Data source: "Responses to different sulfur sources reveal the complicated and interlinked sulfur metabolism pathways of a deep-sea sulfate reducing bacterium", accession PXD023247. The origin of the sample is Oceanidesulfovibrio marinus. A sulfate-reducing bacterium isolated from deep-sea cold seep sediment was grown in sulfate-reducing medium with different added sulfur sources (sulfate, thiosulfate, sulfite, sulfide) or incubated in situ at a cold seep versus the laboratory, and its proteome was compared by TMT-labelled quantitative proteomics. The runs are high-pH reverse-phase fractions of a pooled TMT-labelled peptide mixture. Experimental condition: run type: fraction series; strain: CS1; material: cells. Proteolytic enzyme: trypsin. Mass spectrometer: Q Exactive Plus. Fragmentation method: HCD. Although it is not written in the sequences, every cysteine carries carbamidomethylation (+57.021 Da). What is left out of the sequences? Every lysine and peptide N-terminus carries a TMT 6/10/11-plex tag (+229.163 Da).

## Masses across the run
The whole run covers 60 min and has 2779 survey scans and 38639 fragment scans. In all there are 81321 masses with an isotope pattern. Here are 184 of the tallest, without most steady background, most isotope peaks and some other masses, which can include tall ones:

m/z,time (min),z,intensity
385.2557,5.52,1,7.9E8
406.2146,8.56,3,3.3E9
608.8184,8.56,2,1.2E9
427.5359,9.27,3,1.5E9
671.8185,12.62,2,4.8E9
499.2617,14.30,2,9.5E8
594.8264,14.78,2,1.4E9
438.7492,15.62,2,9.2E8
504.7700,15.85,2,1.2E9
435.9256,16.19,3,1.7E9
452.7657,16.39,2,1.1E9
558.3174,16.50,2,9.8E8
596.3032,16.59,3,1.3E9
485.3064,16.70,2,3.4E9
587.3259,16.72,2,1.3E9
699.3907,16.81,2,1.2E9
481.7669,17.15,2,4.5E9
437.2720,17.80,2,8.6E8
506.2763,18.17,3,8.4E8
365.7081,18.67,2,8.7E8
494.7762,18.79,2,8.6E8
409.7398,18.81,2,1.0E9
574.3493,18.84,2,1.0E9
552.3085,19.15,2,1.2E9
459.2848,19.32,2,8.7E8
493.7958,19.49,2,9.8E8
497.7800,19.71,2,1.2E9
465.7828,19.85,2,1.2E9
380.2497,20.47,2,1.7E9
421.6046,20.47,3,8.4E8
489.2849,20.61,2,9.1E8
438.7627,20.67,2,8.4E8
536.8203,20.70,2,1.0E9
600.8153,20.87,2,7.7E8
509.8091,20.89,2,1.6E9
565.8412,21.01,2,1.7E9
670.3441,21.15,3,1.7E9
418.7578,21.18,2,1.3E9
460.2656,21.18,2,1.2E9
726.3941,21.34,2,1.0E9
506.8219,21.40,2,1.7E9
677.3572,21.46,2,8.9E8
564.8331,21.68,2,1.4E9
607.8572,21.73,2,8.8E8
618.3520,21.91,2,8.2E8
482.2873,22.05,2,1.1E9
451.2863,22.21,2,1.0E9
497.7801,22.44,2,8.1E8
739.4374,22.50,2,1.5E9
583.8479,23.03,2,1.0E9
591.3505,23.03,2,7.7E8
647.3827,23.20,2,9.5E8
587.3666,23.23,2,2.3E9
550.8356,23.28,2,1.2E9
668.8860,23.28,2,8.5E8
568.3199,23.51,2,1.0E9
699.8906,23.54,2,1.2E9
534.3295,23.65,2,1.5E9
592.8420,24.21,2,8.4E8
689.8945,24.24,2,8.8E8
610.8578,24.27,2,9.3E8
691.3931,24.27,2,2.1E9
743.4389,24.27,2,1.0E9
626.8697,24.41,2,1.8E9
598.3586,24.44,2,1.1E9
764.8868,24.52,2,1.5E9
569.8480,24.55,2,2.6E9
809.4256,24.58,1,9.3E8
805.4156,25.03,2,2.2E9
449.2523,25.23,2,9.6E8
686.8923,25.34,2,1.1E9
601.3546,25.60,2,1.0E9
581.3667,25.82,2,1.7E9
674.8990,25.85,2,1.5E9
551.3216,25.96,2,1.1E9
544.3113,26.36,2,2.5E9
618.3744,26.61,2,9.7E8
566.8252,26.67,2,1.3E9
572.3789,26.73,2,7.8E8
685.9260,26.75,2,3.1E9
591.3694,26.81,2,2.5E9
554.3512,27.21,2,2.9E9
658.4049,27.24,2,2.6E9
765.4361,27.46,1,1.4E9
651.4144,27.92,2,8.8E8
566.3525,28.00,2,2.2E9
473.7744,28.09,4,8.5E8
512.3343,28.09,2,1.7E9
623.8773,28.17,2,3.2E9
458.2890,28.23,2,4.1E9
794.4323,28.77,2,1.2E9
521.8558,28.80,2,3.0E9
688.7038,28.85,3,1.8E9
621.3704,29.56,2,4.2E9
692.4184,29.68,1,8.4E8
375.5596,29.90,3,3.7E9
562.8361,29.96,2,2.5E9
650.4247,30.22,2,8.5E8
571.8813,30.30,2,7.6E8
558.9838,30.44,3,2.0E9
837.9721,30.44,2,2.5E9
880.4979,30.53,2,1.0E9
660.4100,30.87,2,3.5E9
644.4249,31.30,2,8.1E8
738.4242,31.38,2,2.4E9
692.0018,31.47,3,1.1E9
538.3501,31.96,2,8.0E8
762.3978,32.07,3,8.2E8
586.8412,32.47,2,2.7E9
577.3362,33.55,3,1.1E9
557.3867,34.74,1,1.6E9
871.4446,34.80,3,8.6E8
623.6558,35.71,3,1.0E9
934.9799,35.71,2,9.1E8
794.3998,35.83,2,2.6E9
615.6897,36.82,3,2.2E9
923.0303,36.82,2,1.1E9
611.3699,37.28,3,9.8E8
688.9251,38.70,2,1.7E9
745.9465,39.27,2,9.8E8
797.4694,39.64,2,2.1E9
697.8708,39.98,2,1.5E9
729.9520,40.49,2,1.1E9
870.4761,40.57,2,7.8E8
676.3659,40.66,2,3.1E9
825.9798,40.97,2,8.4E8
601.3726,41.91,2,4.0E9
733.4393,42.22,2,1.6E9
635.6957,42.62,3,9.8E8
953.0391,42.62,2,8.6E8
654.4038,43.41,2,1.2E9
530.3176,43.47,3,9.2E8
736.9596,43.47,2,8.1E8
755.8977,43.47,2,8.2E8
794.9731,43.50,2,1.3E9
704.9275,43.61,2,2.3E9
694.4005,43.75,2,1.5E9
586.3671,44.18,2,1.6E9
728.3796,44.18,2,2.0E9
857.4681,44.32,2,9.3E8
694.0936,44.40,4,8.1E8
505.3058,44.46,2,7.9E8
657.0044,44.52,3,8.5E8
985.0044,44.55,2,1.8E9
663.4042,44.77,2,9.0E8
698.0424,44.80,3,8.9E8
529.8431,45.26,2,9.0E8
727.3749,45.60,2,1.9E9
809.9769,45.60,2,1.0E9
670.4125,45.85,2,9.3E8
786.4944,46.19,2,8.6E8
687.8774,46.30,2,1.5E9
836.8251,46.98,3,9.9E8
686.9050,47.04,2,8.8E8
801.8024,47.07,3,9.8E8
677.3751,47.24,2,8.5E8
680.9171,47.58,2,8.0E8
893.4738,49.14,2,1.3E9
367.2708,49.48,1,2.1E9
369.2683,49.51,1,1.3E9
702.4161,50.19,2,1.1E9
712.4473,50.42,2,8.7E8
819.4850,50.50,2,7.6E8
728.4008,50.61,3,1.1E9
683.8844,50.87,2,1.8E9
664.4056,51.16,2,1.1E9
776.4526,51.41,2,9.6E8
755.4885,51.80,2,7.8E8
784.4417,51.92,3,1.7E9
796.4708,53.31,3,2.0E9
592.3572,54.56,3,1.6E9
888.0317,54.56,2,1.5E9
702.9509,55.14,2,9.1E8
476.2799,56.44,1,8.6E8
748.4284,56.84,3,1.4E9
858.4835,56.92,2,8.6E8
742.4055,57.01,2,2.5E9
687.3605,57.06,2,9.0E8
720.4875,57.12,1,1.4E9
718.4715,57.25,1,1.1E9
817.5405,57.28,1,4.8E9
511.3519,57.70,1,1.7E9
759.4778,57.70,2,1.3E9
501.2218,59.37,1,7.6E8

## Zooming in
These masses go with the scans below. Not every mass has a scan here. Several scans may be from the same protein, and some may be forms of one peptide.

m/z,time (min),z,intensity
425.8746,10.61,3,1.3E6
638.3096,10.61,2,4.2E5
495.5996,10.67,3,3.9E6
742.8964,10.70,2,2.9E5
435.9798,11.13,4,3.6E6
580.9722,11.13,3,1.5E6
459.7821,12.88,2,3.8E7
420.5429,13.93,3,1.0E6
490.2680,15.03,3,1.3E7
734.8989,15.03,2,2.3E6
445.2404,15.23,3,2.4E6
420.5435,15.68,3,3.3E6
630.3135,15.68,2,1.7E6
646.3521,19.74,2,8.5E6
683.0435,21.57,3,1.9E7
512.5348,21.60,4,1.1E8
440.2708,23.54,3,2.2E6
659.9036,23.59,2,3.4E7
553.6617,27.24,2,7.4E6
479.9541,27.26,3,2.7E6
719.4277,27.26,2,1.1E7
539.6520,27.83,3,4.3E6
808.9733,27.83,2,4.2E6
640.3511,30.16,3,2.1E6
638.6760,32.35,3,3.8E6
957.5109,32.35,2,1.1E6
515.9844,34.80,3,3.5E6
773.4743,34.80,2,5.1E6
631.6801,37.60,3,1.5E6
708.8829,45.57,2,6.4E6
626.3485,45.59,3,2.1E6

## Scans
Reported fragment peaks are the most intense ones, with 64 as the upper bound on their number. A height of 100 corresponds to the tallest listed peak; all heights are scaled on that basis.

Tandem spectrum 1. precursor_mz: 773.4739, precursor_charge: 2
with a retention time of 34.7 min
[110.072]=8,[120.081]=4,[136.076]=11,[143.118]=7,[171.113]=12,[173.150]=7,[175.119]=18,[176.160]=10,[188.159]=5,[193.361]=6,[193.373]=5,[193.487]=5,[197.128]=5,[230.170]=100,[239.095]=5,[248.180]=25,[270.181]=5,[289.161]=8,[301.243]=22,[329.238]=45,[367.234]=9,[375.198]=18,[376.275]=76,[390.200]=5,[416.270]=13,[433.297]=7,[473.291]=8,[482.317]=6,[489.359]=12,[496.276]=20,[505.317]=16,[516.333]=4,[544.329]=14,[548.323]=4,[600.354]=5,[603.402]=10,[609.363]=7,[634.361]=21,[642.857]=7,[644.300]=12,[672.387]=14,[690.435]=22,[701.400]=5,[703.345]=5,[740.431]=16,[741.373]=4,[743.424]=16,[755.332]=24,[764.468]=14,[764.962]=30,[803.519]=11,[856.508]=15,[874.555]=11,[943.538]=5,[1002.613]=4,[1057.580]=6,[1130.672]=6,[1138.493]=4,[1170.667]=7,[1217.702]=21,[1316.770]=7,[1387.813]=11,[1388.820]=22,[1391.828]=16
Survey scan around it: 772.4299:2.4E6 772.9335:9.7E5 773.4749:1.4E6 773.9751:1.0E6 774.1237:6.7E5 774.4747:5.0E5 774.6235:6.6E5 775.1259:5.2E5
Identified fragments:
230.170  tag ion
301.243  a1
329.238  b1
376.275  y1
416.270  b2
473.291  b3
489.359  y2
516.333  a4
544.329  b4
600.354  y10-18^2
603.402  y3
672.387  b5
690.435  y4
743.424  b6
764.468  precursor-18^2
764.962  precursor-17^2
803.519  y5
856.508  b7
874.555  y6
943.538  b8
1002.613  y7
1057.580  b9
1130.672  y9
1170.667  b10
1217.702  y10
Peptide call: VSGAQALSNLK
Confidence: 0.99

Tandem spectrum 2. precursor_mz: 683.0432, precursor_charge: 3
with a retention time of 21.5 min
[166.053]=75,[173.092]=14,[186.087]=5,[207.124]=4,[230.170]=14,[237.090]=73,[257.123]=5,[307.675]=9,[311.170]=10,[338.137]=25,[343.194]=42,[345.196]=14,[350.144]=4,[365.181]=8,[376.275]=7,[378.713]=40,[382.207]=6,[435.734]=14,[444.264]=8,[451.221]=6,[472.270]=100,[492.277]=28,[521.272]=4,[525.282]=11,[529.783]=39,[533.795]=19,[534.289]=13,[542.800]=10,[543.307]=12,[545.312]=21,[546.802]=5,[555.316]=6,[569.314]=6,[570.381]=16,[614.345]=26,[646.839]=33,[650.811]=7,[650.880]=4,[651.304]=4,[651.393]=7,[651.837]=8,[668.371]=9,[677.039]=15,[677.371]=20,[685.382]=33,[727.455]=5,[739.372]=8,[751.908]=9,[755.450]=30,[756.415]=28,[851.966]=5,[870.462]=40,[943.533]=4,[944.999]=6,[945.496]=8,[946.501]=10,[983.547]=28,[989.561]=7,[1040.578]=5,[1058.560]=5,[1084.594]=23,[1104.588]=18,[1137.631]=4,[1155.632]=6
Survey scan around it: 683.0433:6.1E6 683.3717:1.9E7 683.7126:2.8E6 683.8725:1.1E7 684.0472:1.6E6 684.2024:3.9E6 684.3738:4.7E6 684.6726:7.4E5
Identified fragments:
230.170  tag ion
345.196  b1
350.144  internal-PHN[+0.9840]
376.275  y1
444.264  b2
472.270  y6^2
521.272  y7-17^2
529.783  y7^2
545.312  b3
570.381  y3
646.839  y9^2
677.039  precursor-18^3
677.371  precursor-17^3
727.455  a5
739.372  b11^2
751.908  y11^2
755.450  b5
851.966  y13^2
943.533  y6
989.561  b7
1058.560  y7
1104.588  b8
Peptide call: DVTPIPHN[+0.9840]GCRPPK
Confidence: 0.99

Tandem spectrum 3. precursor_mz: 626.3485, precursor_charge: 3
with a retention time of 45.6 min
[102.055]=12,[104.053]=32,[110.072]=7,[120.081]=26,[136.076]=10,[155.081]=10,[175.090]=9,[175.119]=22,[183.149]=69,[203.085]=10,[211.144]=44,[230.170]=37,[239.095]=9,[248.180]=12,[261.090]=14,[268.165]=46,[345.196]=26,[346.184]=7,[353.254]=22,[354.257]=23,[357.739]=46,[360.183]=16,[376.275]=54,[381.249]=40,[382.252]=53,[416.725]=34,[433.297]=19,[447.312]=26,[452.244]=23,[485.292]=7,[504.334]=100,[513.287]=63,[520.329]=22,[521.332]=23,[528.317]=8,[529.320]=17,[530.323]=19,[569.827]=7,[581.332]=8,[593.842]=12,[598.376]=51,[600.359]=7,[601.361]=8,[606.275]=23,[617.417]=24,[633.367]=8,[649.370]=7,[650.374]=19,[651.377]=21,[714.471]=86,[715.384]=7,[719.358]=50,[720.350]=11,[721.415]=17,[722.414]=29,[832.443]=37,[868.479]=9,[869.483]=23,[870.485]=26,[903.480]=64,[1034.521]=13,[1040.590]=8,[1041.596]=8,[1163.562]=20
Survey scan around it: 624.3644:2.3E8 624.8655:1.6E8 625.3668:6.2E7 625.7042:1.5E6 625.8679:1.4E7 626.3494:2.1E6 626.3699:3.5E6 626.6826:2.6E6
Identified fragments:
102.055  immonium E
104.053  immonium M
230.170  tag ion
268.165  internal-PLG
357.739  y5^2
376.275  y1
447.312  y2
504.334  y3
606.275  b3
617.417  y4
714.471  y5
719.358  b4
832.443  b5
903.480  b6
1034.521  b7
1163.562  b8
Peptide call: SCEILAMEPLGAK
Confidence: 0.99

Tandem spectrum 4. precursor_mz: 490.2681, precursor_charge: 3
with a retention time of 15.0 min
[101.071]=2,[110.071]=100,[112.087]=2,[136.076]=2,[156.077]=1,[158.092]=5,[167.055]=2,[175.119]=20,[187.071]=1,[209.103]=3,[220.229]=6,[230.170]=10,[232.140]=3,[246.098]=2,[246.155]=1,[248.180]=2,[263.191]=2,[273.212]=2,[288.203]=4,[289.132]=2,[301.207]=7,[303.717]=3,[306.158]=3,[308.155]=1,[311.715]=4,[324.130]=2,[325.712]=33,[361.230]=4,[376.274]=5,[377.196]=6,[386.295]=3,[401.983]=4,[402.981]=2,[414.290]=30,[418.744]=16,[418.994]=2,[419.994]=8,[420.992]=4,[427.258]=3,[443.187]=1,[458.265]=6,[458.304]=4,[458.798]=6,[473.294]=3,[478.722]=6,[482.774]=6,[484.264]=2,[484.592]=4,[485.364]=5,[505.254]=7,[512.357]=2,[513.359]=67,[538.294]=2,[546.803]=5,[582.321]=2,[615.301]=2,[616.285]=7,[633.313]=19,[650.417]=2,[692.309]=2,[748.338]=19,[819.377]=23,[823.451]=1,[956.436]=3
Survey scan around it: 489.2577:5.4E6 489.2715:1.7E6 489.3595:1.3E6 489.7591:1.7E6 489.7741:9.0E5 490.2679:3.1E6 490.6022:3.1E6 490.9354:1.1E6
Identified fragments:
101.071  immonium Q
110.071  immonium H
112.087  immonium R-17
158.092  y1-17
175.119  y1
187.071  internal-AD
209.103  internal-HA
230.170  tag ion
273.212  a1
289.132  y2-17
301.207  b1
306.158  y2
324.130  internal-HAD
325.712  b4^2
361.230  b5^2
377.196  y3
386.295  a2
414.290  b2
418.744  b6^2
443.187  internal-ADQQ
478.722  y8^2
482.774  b7^2
484.264  precursor-18^3
484.592  precursor-17^3
485.364  a3
505.254  y4
513.359  b3
538.294  b8-17^2
546.803  b8^2
582.321  b9^2
616.285  y5-17
633.313  y5
650.417  b4
748.338  y6
819.377  y7
956.436  y8
Peptide call: AIVHADQQAMR
Confidence: 0.99

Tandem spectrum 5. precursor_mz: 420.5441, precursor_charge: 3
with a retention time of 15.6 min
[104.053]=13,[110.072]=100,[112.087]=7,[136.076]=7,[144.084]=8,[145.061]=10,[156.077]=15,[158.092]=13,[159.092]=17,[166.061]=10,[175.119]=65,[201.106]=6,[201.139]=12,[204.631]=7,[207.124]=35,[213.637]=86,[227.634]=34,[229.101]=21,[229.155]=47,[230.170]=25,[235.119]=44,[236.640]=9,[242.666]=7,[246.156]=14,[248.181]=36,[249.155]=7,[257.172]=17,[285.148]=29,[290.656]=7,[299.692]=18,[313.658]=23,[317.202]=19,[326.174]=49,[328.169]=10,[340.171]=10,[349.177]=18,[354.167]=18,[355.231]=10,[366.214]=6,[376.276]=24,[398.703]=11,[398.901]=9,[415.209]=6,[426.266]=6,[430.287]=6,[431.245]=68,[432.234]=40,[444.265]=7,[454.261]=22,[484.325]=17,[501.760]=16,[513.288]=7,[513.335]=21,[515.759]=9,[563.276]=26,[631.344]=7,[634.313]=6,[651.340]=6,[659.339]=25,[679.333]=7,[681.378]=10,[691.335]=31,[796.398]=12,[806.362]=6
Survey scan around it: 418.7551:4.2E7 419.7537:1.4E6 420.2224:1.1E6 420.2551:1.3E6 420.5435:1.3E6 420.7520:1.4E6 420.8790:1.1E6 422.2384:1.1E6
Identified fragments:
104.053  immonium M
110.072  immonium H
112.087  immonium R-17
158.092  y1-17
159.092  immonium W
175.119  y1
227.634  b2^2
230.170  tag ion
246.156  y2
285.148  b3^2
313.658  b4^2
317.202  b1
340.171  b5-18^2
349.177  b5^2
415.209  y3-17
426.266  a2
432.234  y3
454.261  b2
563.276  y4
634.313  y5
679.333  b5-18
691.335  y6
806.362  y7
Peptide call: SHN[+0.9840]GAMWAR
Confidence: 0.99

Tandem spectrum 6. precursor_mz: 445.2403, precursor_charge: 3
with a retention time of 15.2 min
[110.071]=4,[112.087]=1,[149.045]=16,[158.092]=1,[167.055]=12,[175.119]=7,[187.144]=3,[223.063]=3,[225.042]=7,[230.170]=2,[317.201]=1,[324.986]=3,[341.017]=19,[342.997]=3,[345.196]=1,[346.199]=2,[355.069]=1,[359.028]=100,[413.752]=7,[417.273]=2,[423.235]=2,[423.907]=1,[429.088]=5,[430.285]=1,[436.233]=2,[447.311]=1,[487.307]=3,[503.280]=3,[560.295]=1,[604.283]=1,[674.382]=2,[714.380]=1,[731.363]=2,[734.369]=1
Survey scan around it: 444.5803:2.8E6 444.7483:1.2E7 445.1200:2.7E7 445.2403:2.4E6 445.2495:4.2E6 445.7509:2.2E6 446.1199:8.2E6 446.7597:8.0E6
Identified fragments:
110.071  immonium H
112.087  immonium R-17
158.092  y1-17
175.119  y1
230.170  tag ion
317.201  b1
423.235  y3
430.285  b2
560.295  y4
Peptide call: SLTNEHTFR
Confidence: 0.90

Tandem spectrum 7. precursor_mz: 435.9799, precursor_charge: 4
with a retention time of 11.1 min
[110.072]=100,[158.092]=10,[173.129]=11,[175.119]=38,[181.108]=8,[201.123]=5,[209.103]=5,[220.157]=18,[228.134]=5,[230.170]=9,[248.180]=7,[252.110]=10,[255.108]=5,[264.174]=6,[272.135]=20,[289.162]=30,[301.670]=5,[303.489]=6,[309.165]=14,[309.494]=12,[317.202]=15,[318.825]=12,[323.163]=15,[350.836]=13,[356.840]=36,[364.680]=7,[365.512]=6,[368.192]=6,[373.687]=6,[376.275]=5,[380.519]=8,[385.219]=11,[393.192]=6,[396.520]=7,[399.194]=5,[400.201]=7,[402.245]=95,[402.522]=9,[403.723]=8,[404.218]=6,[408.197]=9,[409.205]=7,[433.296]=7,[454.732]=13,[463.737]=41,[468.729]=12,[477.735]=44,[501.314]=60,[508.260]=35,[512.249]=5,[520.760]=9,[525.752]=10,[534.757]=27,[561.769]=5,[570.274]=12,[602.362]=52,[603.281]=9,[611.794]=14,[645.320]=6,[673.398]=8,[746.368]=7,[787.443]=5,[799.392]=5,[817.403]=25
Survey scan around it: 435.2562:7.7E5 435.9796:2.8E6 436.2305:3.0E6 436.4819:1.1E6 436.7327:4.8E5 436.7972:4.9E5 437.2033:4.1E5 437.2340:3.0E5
Identified fragments:
110.072  immonium H
158.092  y1-17
173.129  internal-TV-28
175.119  y1
181.108  internal-AH-28
201.123  internal-TV
209.103  internal-AH
228.134  internal-LN
230.170  tag ion
252.110  internal-HN
272.135  y2-17
289.162  y2
309.165  y11^4
318.825  b6^3
323.163  b3^2
356.840  b7^3
364.680  b4-18^2
373.687  b4^2
380.519  b8^3
385.219  y3-17
400.201  b5-18^2
402.245  y3
409.205  b5^2
468.729  b6-18^2
477.735  b6^2
501.314  y4
508.260  b2
525.752  b7-18^2
534.757  b7^2
570.274  b8^2
602.362  y5
611.794  b9-18^2
645.320  b3
673.398  y6
746.368  b4
787.443  y7
799.392  b5-18
817.403  b5
Peptide call: YDHTAHNATVLNR
Confidence: 0.99

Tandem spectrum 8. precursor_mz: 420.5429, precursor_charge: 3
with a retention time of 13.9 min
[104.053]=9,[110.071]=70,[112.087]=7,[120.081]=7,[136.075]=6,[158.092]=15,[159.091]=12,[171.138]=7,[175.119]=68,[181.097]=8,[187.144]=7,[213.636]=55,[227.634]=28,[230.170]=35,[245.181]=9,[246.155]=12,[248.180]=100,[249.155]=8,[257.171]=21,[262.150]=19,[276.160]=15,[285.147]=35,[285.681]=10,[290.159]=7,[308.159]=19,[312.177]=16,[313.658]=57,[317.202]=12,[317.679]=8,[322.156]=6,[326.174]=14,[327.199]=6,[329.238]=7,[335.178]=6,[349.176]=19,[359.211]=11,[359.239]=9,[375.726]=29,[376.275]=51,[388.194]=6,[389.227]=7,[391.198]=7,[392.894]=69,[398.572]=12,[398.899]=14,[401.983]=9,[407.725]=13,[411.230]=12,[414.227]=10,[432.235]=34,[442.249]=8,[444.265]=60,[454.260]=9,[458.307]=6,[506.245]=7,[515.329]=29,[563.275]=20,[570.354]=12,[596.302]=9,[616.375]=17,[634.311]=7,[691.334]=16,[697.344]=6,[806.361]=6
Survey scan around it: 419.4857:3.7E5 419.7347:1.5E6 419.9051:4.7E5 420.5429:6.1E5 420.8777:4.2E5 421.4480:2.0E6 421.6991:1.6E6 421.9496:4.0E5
The same precursor as scan 5, but 2 min earlier. Recurring here: scan 5's b5^2, y1, y2, y3, y4, y5, y6 and y7.
Identified fragments:
104.053  immonium M
110.071  immonium H
112.087  immonium R-17
158.092  y1-17
159.091  immonium W
175.119  y1
227.634  b2^2
230.170  tag ion
246.155  y2
285.147  b3^2
313.658  b4^2
317.202  b1
349.176  b5^2
414.227  y3-18
432.235  y3
454.260  b2
563.275  y4
634.311  y5
691.334  y6
697.344  b5
806.361  y7
Peptide call: SHN[+0.9840]GAMWAR
Confidence: 0.99

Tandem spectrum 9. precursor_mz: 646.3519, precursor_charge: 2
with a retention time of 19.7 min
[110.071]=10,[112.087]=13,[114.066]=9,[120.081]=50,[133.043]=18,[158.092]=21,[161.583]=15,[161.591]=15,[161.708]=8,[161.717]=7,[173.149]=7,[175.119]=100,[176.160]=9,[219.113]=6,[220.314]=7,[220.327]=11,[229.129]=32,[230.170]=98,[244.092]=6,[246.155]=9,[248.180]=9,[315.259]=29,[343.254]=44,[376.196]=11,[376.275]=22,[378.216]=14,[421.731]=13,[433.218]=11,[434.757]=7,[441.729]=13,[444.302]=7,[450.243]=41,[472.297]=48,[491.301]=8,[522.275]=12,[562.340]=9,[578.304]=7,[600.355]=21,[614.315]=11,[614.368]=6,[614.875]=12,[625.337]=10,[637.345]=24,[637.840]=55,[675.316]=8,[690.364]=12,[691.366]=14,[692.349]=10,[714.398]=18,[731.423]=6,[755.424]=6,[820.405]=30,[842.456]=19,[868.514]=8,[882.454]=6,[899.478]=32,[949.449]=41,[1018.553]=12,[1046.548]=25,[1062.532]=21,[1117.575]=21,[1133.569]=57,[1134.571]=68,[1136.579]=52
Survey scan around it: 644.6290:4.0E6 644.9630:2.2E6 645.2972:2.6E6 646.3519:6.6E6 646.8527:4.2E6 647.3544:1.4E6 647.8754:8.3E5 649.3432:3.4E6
Identified fragments:
112.087  immonium R-17
120.081  immonium F
158.092  y1-17
175.119  y1
219.113  internal-FA
229.129  y2-17
230.170  tag ion
246.155  y2
315.259  a1
343.254  b1
376.196  y3-17
433.218  y4-17
444.302  a2
450.243  y4
472.297  b2
578.304  y5
600.355  b3
637.345  precursor-18^2
637.840  precursor-17^2
675.316  y6-17
692.349  y6
714.398  b4
820.405  y7
842.456  b5
882.454  b6-17
899.478  b6
949.449  y8
1018.553  a7
1046.548  b7
1117.575  b8
Peptide call: LEQNQGFAR
Confidence: 0.99

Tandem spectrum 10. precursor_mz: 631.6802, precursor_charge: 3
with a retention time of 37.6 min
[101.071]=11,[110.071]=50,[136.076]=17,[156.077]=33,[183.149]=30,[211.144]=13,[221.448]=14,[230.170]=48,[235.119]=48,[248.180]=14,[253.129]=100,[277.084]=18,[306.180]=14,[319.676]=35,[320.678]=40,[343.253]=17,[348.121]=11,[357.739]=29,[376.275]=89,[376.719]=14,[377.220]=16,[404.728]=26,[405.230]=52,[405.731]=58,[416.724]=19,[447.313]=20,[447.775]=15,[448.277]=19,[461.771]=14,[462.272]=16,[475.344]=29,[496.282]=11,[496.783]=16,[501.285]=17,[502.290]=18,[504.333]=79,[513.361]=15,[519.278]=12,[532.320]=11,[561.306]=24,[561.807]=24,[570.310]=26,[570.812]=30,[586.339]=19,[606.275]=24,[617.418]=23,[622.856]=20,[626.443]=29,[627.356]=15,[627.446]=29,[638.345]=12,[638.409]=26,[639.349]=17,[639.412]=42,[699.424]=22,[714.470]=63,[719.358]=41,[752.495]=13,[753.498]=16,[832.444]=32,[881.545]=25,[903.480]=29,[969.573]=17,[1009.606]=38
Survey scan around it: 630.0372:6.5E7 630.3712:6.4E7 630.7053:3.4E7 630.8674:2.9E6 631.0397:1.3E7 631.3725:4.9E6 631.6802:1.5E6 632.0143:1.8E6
Compared with scan 3, the neutral mass is about 16.00 Da heavier. Recurring here: that scan's b5, b6, y1, y2, y3, y4, y5 and y5^2.
Identified fragments:
230.170  tag ion
348.121  internal-AM[+15.9949]E
357.739  y5^2
376.275  y1
447.313  y2
504.333  y3
606.275  b3
617.418  y4
714.470  y5
719.358  b4
832.444  b5
903.480  b6
Peptide call: SCEILAM[+15.9949]EPLGAK
Confidence: 0.99

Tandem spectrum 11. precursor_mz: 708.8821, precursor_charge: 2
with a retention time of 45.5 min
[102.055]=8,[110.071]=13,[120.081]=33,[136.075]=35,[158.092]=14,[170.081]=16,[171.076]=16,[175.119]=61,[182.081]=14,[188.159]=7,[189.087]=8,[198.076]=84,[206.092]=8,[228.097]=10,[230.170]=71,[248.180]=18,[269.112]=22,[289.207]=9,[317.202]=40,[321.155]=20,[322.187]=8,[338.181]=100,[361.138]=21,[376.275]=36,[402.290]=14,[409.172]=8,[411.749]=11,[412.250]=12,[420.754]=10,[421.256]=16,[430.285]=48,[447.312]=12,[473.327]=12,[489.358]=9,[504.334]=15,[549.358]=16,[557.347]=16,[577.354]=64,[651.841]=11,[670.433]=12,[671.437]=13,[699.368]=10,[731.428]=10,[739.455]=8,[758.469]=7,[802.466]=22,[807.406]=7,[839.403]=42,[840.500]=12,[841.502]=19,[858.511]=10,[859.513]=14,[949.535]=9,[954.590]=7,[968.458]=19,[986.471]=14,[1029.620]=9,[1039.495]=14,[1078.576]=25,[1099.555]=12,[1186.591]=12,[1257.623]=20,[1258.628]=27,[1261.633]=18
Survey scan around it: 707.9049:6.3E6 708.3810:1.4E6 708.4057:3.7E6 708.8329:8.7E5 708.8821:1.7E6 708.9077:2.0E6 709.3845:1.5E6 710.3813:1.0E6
Identified fragments:
102.055  immonium E
120.081  immonium F
136.075  immonium Y
158.092  y1-17
175.119  y1
230.170  tag ion
289.207  a1
317.202  b1
321.155  y2-17
338.181  y2
402.290  a2
430.285  b2
549.358  a3
577.354  b3
699.368  precursor-18^2
731.428  b5
802.466  b6
839.403  y7
949.535  b7
968.458  y8-18
986.471  y8
1078.576  b8
1099.555  y9
Peptide call: SLFPGAFEYR picked at isotope +1
Confidence: 0.99

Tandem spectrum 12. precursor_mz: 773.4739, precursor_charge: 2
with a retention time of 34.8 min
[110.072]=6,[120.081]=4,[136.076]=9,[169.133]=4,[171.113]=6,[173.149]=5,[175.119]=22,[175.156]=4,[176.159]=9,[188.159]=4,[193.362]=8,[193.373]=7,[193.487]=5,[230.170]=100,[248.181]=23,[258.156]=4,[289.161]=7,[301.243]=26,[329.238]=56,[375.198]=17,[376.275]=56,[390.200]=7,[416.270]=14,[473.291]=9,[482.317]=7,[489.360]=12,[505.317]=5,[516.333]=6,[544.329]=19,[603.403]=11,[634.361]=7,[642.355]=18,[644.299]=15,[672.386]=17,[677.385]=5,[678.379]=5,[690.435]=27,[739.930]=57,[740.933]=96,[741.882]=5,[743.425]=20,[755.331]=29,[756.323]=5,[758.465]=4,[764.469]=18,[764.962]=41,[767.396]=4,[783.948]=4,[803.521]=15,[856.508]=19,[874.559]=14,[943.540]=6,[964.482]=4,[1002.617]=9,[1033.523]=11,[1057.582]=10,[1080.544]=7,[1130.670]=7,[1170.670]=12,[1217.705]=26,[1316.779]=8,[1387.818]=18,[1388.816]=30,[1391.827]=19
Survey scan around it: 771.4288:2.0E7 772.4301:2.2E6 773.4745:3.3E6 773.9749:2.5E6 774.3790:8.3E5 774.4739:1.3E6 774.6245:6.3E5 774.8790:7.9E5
The same precursor as scan 1 and at about the same time. Shared peaks include that scan's y2, y3, y4, y5, y6, y7, y9 and y10.
Identified fragments:
230.170  tag ion
301.243  a1
329.238  b1
376.275  y1
416.270  b2
473.291  b3
489.360  y2
516.333  a4
544.329  b4
603.403  y3
672.386  b5
690.435  y4
743.425  b6
764.469  precursor-18^2
764.962  precursor-17^2
803.521  y5
856.508  b7
874.559  y6
943.540  b8
1002.617  y7
1057.582  b9
1130.670  y9
1170.670  b10
1217.705  y10
Peptide call: VSGAQALSNLK
Confidence: 0.99

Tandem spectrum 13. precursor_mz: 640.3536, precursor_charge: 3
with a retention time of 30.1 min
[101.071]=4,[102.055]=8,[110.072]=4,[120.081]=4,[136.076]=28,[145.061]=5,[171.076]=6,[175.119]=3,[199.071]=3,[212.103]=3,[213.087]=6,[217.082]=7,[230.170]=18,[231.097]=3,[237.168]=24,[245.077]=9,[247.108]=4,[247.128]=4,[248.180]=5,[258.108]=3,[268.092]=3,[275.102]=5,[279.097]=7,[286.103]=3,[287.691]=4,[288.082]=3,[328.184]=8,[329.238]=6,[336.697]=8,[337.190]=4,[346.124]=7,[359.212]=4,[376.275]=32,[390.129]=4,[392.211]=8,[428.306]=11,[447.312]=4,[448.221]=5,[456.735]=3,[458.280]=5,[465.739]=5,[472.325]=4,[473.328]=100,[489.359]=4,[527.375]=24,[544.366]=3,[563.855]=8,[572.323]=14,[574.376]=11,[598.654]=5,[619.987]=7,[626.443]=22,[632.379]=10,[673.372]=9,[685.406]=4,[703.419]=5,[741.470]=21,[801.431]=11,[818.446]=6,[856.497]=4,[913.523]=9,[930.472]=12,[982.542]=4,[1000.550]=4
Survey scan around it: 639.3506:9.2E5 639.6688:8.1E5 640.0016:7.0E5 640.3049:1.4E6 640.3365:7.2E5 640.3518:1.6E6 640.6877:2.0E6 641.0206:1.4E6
Identified fragments:
102.055  immonium E
145.061  internal-GS
199.071  internal-TD-18
213.087  internal-ET-18
217.082  internal-TD
230.170  tag ion
231.097  internal-ET
237.168  y2^2
245.077  internal-DE
287.691  y3^2
288.082  internal-DN[+0.9840]G
329.238  b1
346.124  internal-TDE
376.275  y1
428.306  b2
473.328  y2
527.375  b3
574.376  y3
626.443  b4
685.406  y4-18
703.419  y4
741.470  b5
818.446  y5
856.497  b6
913.523  b7
982.542  b8-18
1000.550  b8
Peptide call: VVVVDN[+0.9840]GSTDETPK
Confidence: 0.99

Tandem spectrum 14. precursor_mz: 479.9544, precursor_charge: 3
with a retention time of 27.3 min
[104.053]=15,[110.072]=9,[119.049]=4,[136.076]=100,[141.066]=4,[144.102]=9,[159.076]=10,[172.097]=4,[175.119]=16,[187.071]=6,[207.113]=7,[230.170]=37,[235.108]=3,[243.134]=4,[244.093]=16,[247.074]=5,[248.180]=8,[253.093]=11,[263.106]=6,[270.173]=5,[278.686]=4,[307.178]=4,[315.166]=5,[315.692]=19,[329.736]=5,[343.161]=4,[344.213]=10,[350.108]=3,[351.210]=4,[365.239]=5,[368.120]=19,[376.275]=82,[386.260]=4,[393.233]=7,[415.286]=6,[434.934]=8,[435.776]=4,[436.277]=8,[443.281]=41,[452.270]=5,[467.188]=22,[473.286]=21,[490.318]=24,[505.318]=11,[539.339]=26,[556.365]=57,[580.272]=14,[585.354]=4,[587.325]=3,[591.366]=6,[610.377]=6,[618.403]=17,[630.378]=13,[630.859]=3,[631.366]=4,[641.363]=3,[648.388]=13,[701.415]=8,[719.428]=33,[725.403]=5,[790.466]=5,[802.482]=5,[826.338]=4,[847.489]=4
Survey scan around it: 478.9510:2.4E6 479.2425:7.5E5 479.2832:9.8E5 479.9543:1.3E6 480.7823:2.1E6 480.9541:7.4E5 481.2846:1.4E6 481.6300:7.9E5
Identified fragments:
136.076  immonium Y
141.066  internal-GT-18
159.076  internal-GT
207.113  internal-YA-28
230.170  tag ion
235.108  internal-YA
315.692  y4-18^2
344.213  b1
351.210  y5-18^2
376.275  y1
415.286  a2
443.281  b2
490.318  y2
539.339  b3-17
556.365  b3
591.366  y3
630.378  y4-18
631.366  y4-17
648.388  y4
701.415  b4-18
719.428  b4
790.466  b5
847.489  b6
Peptide call: NVLYAGTNK
Confidence: 0.99

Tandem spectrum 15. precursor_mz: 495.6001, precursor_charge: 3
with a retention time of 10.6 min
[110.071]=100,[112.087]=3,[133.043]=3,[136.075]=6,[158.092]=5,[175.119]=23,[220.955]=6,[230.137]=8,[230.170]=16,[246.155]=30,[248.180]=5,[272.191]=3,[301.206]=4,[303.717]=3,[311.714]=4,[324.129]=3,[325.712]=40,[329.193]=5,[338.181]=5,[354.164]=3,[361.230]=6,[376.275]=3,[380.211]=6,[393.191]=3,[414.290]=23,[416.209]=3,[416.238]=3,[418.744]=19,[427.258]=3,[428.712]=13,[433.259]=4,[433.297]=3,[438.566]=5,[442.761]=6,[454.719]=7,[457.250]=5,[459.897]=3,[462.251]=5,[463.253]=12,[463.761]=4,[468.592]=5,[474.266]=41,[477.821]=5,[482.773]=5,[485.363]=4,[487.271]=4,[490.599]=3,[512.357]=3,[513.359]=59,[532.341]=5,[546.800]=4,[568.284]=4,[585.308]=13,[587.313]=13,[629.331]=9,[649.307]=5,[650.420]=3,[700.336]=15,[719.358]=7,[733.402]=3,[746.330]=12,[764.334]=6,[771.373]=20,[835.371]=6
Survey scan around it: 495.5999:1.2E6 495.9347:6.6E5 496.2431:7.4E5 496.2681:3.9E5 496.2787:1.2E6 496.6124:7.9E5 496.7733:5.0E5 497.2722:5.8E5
Compared with scan 4, the neutral mass is about 16.00 Da heavier. Recurring here: scan 4's b3, b4, b4^2, b5^2, b6^2, b7^2, b8^2 and y1. Moved by the same mass: that scan's y3 to 393.191, y5 to 649.307, y6 to 764.334, y7 to 835.371.
Identified fragments:
110.071  immonium H
112.087  immonium R-17
158.092  y1-17
175.119  y1
230.170  tag ion
301.206  b1
324.129  internal-HAD
325.712  b4^2
329.193  y3-64
361.230  b5^2
393.191  y3
414.290  b2
418.744  b6^2
457.250  y4-64
474.266  precursor-64^3
482.773  b7^2
485.363  a3
513.359  b3
546.800  b8^2
585.308  y5-64
649.307  y5
650.420  b4
700.336  y6-64
746.330  y6-18
764.334  y6
771.373  y7-64
835.371  y7
Peptide call: AIVHADQQAM[+15.9949]R
Confidence: 0.99

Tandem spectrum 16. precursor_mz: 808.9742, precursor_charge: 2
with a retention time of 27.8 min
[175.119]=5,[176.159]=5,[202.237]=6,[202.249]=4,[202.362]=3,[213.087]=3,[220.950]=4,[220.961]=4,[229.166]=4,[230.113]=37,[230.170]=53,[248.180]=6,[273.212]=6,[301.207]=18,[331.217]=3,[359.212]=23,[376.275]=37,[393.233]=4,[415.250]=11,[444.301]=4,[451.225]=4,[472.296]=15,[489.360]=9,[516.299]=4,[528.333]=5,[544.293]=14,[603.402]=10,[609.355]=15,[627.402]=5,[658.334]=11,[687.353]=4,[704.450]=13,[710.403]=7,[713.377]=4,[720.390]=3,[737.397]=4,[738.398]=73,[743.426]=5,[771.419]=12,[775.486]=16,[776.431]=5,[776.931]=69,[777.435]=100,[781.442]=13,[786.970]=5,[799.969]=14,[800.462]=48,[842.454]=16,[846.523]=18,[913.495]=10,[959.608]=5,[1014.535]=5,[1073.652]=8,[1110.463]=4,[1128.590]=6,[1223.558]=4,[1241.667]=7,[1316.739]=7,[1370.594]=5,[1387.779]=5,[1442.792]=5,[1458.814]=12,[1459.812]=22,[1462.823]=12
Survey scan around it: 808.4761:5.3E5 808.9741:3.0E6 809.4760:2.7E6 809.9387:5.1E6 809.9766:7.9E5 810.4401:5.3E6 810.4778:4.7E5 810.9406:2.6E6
Identified fragments:
230.170  tag ion
273.212  a1
301.207  b1
376.275  y1
415.250  b2
489.360  y2
516.299  a3
544.293  b3
603.402  y3
658.334  b4
704.450  y4
743.426  a5
771.419  b5
775.486  y5
799.969  precursor-18^2
800.462  precursor-17^2
842.454  b6
846.523  y6
913.495  b7
959.608  y7
1014.535  b8
1073.652  y8
1128.590  b9
1241.667  b10
1316.739  y10
Peptide call: ANENLAATNLK
Confidence: 0.99

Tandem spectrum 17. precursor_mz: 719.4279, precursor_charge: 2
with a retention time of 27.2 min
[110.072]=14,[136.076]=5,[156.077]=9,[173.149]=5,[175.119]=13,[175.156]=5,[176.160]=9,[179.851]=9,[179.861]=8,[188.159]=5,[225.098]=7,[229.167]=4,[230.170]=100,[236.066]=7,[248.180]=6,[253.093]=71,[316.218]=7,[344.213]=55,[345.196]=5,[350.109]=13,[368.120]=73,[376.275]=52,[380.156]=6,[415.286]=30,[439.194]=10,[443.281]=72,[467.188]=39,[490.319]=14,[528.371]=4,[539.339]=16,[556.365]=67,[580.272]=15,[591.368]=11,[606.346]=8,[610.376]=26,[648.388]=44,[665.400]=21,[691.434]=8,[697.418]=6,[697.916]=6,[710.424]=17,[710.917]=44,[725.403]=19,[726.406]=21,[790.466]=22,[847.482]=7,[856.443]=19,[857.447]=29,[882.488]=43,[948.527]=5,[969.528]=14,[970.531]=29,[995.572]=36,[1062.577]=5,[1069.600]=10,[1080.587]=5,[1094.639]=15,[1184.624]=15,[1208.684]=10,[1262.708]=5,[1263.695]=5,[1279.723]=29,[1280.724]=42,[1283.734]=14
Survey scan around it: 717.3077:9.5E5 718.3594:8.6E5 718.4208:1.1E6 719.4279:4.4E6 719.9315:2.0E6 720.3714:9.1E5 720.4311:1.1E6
Same neutral mass as scan 14, in a different charge state and at about the same time. The peaks in common include that scan's b2, b3, b5, b6, y1, y2, y3 and y4.
Identified fragments:
136.076  immonium Y
230.170  tag ion
316.218  a1
344.213  b1
376.275  y1
415.286  a2
443.281  b2
490.319  y2
528.371  a3
539.339  b3-17
556.365  b3
591.368  y3
648.388  y4
710.424  precursor-18^2
710.917  precursor-17^2
790.466  b5
847.482  b6
882.488  y6
948.527  b7
995.572  y7
1062.577  b8
1094.639  y8
Peptide call: NVLYAGTNK
Confidence: 0.99

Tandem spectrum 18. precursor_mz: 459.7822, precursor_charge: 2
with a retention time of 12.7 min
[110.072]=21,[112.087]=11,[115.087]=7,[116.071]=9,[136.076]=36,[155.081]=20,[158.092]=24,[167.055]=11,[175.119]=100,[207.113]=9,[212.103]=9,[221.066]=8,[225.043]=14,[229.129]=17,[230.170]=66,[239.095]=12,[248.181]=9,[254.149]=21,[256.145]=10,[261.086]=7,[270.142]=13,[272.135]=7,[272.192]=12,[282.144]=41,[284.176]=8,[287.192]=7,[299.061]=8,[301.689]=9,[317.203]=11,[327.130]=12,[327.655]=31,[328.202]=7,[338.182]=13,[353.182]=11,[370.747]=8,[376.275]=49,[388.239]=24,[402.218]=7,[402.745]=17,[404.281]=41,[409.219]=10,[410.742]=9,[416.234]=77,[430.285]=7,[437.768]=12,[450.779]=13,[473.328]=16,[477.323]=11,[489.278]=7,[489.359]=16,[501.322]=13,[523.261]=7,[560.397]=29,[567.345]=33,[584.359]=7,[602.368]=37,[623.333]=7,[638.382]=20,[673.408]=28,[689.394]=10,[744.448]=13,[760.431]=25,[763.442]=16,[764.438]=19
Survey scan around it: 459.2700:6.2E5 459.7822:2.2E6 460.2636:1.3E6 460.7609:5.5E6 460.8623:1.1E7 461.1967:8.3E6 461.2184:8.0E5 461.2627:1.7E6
Identified fragments:
112.087  immonium R-17
158.092  y1-17
175.119  y1
229.129  y2-17
230.170  tag ion
301.689  y6^2
317.203  b1
430.285  b2
450.779  precursor-18^2
473.328  a3
489.278  y5
501.322  b3
584.359  b4-18
602.368  b4
673.408  b5
744.448  b6
Peptide call: SLATAAR
Confidence: 0.75
Alternative assignments: SIVSGAR [0.05]; other [0.20]
Another sequence also explains some of the peaks.

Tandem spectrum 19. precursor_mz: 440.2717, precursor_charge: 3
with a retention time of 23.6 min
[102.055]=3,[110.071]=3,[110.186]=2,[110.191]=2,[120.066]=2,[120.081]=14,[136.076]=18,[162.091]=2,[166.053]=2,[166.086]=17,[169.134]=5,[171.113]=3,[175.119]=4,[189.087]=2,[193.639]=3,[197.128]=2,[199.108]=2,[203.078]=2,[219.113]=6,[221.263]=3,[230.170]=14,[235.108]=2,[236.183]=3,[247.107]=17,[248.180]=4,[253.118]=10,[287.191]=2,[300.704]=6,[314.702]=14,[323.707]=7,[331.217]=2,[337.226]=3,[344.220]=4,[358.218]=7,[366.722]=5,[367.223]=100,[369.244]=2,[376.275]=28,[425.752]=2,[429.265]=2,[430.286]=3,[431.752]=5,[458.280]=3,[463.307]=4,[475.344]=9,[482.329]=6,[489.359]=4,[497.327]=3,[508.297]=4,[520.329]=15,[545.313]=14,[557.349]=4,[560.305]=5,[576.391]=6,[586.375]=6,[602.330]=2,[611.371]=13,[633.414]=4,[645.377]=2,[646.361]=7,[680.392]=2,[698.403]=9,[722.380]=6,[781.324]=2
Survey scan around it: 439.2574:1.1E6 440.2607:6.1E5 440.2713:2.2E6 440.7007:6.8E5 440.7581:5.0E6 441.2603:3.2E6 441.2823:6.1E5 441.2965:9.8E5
Identified fragments:
230.170  tag ion
331.217  b1
337.226  y4^2
376.275  y1
430.286  b2
475.344  y2
545.313  b3
576.391  y3
646.361  b4
Peptide call: TVDTPTVK
Confidence: 0.99

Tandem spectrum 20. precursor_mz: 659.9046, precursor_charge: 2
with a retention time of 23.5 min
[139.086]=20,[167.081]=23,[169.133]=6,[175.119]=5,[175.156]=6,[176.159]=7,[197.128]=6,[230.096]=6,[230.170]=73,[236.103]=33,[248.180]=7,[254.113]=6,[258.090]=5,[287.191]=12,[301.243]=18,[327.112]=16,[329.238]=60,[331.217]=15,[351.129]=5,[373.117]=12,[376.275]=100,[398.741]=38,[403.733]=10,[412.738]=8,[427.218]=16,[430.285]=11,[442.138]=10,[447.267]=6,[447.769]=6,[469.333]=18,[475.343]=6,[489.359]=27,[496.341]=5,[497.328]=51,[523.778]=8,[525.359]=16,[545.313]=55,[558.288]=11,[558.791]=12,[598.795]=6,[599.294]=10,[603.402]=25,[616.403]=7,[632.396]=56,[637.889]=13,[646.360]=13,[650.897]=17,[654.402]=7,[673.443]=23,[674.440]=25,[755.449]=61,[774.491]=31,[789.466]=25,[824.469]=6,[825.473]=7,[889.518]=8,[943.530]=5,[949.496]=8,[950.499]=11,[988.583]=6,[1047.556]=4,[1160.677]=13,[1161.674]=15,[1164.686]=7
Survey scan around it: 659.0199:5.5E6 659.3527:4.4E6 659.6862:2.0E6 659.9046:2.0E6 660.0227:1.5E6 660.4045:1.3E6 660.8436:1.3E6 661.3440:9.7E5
Same neutral mass as scan 19, at another charge and at about the same time. The peaks in common include scan 19's b1, b2, b3, b4, y1 and y2.
Identified fragments:
230.170  tag ion
331.217  b1
376.275  y1
430.285  b2
475.343  y2
545.313  b3
646.360  b4
650.897  precursor-18^2
673.443  y4
774.491  y5
889.518  y6
943.530  b7
988.583  y7
Peptide call: TVDTPTVK
Confidence: 0.99

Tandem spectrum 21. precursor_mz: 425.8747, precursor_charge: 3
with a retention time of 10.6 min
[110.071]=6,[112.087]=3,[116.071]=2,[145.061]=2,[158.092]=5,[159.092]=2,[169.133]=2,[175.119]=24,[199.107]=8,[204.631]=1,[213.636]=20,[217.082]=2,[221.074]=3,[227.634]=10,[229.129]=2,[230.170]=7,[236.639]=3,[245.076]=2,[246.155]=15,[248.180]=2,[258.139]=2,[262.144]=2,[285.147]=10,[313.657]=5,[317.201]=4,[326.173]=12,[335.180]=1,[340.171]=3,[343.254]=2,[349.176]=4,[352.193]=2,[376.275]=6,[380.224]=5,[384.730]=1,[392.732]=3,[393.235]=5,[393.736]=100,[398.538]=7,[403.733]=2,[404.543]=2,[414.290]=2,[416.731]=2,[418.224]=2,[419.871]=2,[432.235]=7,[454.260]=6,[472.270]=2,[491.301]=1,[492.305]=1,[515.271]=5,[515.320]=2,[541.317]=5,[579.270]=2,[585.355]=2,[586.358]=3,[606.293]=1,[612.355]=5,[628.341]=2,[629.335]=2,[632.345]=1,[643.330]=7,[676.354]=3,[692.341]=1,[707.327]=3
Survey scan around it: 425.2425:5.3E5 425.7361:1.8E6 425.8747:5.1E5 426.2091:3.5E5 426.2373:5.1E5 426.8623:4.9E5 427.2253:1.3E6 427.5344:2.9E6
Compared with scan 5, the neutral mass is about 15.99 Da heavier. The peaks in common include scan 5's b2, b2^2, b3^2, b4^2, b5^2, y1, y2 and y3. Shifted by that mass: scan 5's y4 to 579.270, y6 to 707.327.
Identified fragments:
110.071  immonium H
112.087  immonium R-17
158.092  y1-17
159.092  immonium W
175.119  y1
227.634  b2^2
229.129  y2-17
230.170  tag ion
246.155  y2
285.147  b3^2
313.657  b4^2
317.201  b1
340.171  b5-18^2
349.176  b5^2
404.543  precursor-64^3
419.871  precursor-18^3
432.235  y3
454.260  b2
515.271  y4-64
579.270  y4
643.330  y6-64
707.327  y6
Peptide call: SHN[+0.9840]GAM[+15.9949]WAR
Confidence: 0.98

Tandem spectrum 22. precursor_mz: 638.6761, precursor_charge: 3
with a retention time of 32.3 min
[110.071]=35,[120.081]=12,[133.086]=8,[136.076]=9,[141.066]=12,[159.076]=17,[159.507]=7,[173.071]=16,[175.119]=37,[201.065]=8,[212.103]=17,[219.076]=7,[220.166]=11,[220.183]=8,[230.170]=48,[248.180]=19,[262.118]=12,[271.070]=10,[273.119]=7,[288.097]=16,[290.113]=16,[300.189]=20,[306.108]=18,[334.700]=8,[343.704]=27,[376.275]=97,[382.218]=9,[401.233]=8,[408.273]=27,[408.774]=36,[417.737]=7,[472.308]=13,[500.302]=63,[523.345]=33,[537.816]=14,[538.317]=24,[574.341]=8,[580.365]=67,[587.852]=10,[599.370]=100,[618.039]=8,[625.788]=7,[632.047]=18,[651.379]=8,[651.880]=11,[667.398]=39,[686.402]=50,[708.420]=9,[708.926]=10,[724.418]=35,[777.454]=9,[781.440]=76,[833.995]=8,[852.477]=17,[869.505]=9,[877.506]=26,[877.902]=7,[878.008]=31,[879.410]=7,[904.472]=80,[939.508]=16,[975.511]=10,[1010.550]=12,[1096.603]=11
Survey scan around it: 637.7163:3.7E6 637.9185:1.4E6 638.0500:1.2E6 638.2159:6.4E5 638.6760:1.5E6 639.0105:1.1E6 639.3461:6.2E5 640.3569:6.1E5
Identified fragments:
120.081  immonium F
141.066  internal-AS-18
159.076  internal-AS
230.170  tag ion
262.118  internal-W[+31.9898]A-28
273.119  internal-SAGG
288.097  internal-SW[+31.9898]-18
290.113  internal-W[+31.9898]A
306.108  internal-SW[+31.9898]
376.275  y1
382.218  y6-18^2
401.233  b2
417.737  y7-18^2
472.308  a3
500.302  b3
523.345  y2
580.365  y3
599.370  b4
667.398  y4
686.402  b5
724.418  y5
781.440  y6
852.477  y7
904.472  b6
939.508  y8
975.511  b7
1010.550  y9
Peptide call: GNVVSW[+31.9898]ASAGGSGFK
Confidence: 0.90

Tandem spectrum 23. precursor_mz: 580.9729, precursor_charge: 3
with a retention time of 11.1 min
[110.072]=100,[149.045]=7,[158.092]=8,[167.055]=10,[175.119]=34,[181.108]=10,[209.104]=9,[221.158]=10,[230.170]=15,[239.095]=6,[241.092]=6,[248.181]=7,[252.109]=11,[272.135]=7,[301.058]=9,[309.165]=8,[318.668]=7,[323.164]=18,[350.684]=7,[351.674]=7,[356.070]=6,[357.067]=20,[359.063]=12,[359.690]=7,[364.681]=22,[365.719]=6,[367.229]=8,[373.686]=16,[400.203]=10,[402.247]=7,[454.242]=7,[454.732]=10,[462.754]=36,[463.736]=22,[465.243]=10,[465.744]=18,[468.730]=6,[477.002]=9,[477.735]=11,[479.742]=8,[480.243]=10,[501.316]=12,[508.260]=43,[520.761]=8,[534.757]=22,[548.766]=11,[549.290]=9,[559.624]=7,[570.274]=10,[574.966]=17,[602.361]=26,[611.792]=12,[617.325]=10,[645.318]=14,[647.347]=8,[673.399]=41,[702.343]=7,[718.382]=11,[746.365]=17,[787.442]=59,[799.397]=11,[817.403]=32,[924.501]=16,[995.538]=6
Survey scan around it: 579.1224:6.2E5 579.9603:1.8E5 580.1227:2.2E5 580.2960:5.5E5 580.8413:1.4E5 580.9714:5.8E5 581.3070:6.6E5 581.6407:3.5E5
The same neutral mass as scan 7, at another charge and at about the same time. Recurring here: scan 7's b7^2, b8^2, y1, y3, y4, y5, y6 and y7.
Identified fragments:
110.072  immonium H
158.092  y1-17
175.119  y1
181.108  internal-AH-28
209.104  internal-AH
230.170  tag ion
252.109  internal-HN
272.135  y2-17
323.164  b3^2
364.681  b4-18^2
373.686  b4^2
400.203  b5-18^2
402.247  y3
454.242  y8-17^2
462.754  y8^2
468.730  b6-18^2
477.735  b6^2
501.316  y4
508.260  b2
534.757  b7^2
570.274  b8^2
574.966  precursor-18^3
602.361  y5
611.792  b9-18^2
617.325  y11^2
645.318  b3
673.399  y6
746.365  b4
787.442  y7
799.397  b5-18
817.403  b5
924.501  y8
995.538  y9
Peptide call: YDHTAHNATVLNR
Confidence: 0.99

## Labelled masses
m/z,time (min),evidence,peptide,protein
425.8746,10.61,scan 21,SHN[+0.9840]GAM[+15.9949]WAR,Rhodanese-like domain-containing protein (A0A6P1ZDV7)
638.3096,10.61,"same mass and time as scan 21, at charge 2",SHN[+0.9840]GAM[+15.9949]WAR,Rhodanese-like domain-containing protein (A0A6P1ZDV7)
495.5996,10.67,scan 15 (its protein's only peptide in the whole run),AIVHADQQAM[+15.9949]R,Glycosyltransferase family 2 protein (A0ABX6NBR4) (rests on one peptide)
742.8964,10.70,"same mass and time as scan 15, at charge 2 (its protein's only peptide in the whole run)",AIVHADQQAM[+15.9949]R,Glycosyltransferase family 2 protein (A0ABX6NBR4) (rests on one peptide)
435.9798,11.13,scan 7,YDHTAHNATVLNR,Glycosyltransferase family 2 protein (A0ABX6NI99)
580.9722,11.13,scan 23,YDHTAHNATVLNR,Glycosyltransferase family 2 protein (A0ABX6NI99)
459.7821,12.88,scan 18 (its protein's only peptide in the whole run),SLATAAR (uncertain),"hisB, if the peptide is right (rests on one peptide)"
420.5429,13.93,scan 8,SHN[+0.9840]GAMWAR,Rhodanese-like domain-containing protein (A0A6P1ZDV7)
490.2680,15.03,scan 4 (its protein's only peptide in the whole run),AIVHADQQAMR,Glycosyltransferase family 2 protein (A0ABX6NBR4) (rests on one peptide)
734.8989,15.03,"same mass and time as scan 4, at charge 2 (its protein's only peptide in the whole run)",AIVHADQQAMR,Glycosyltransferase family 2 protein (A0ABX6NBR4) (rests on one peptide)
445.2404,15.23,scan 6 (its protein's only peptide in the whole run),SLTNEHTFR,Aminoglycoside phosphotransferase family protein (A0ABX6NIM5) (rests on one peptide)
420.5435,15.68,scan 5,SHN[+0.9840]GAMWAR,Rhodanese-like domain-containing protein (A0A6P1ZDV7)
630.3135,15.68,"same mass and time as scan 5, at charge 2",SHN[+0.9840]GAMWAR,Rhodanese-like domain-containing protein (A0A6P1ZDV7)
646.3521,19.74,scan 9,LEQNQGFAR,Glycosyltransferase family 2 protein (A0ABX6NI99)
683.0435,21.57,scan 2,DVTPIPHN[+0.9840]GCRPPK,rpsK
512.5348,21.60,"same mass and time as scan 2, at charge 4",DVTPIPHN[+0.9840]GCRPPK,rpsK
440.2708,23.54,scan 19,TVDTPTVK,Rhodanese-like domain-containing protein (A0A6P1ZDV7)
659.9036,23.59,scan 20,TVDTPTVK,Rhodanese-like domain-containing protein (A0A6P1ZDV7)
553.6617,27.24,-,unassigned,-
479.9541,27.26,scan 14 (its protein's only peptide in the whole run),NVLYAGTNK,peptidoglycan lytic exotransglycosylase (A0ABX6NLD6) (rests on one peptide)
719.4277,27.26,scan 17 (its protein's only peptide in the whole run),NVLYAGTNK,peptidoglycan lytic exotransglycosylase (A0ABX6NLD6) (rests on one peptide)
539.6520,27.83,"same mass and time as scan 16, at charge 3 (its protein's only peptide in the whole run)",ANENLAATNLK,Sensory/regulatory protein RpfC (A0A6P1ZF91) (rests on one peptide)
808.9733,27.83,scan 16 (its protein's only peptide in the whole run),ANENLAATNLK,Sensory/regulatory protein RpfC (A0A6P1ZF91) (rests on one peptide)
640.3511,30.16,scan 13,VVVVDN[+0.9840]GSTDETPK,Glycosyltransferase family 2 protein (A0ABX6NI99)
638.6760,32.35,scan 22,GNVVSW[+31.9898]ASAGGSGFK,rpsK
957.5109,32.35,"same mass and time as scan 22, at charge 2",GNVVSW[+31.9898]ASAGGSGFK,rpsK
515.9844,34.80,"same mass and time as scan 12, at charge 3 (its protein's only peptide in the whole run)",VSGAQALSNLK,Membrane protein involved in the export of O-antigen and teichoic acid (A0A6P1ZGG9) (rests on one peptide)
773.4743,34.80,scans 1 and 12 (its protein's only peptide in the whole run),VSGAQALSNLK,Membrane protein involved in the export of O-antigen and teichoic acid (A0A6P1ZGG9) (rests on one peptide)
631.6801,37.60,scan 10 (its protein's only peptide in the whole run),SCEILAM[+15.9949]EPLGAK,Transketolase (A0A6P1ZH18) (rests on one peptide)
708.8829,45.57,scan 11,SLFPGAFEYR picked at isotope +1,Glycosyltransferase family 2 protein (A0ABX6NI99)
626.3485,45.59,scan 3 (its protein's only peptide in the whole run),SCEILAMEPLGAK,Transketolase (A0A6P1ZH18) (rests on one peptide)

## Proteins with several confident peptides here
- Scans 2 and 22: 2 peptides of Small ribosomal subunit protein uS11 (rpsK, A0A6P1ZCP9). These scans cover residues 39-53 and 112-125 of its 129 residues.
- Scans 5, 8, 19, 20 and 21: 2 peptides of Rhodanese-like domain-containing protein (DQK91_13555, A0A6P1ZDV7). These scans cover residues 54-61 and 139-147 of its 175 residues.
- Scans 7, 9, 11, 13 and 23: 4 peptides of Glycosyltransferase family 2 protein (E8L03_13945, A0ABX6NI99). These scans cover residues 101-114, 122-131, 133-141 and 294-306 of its 472 residues.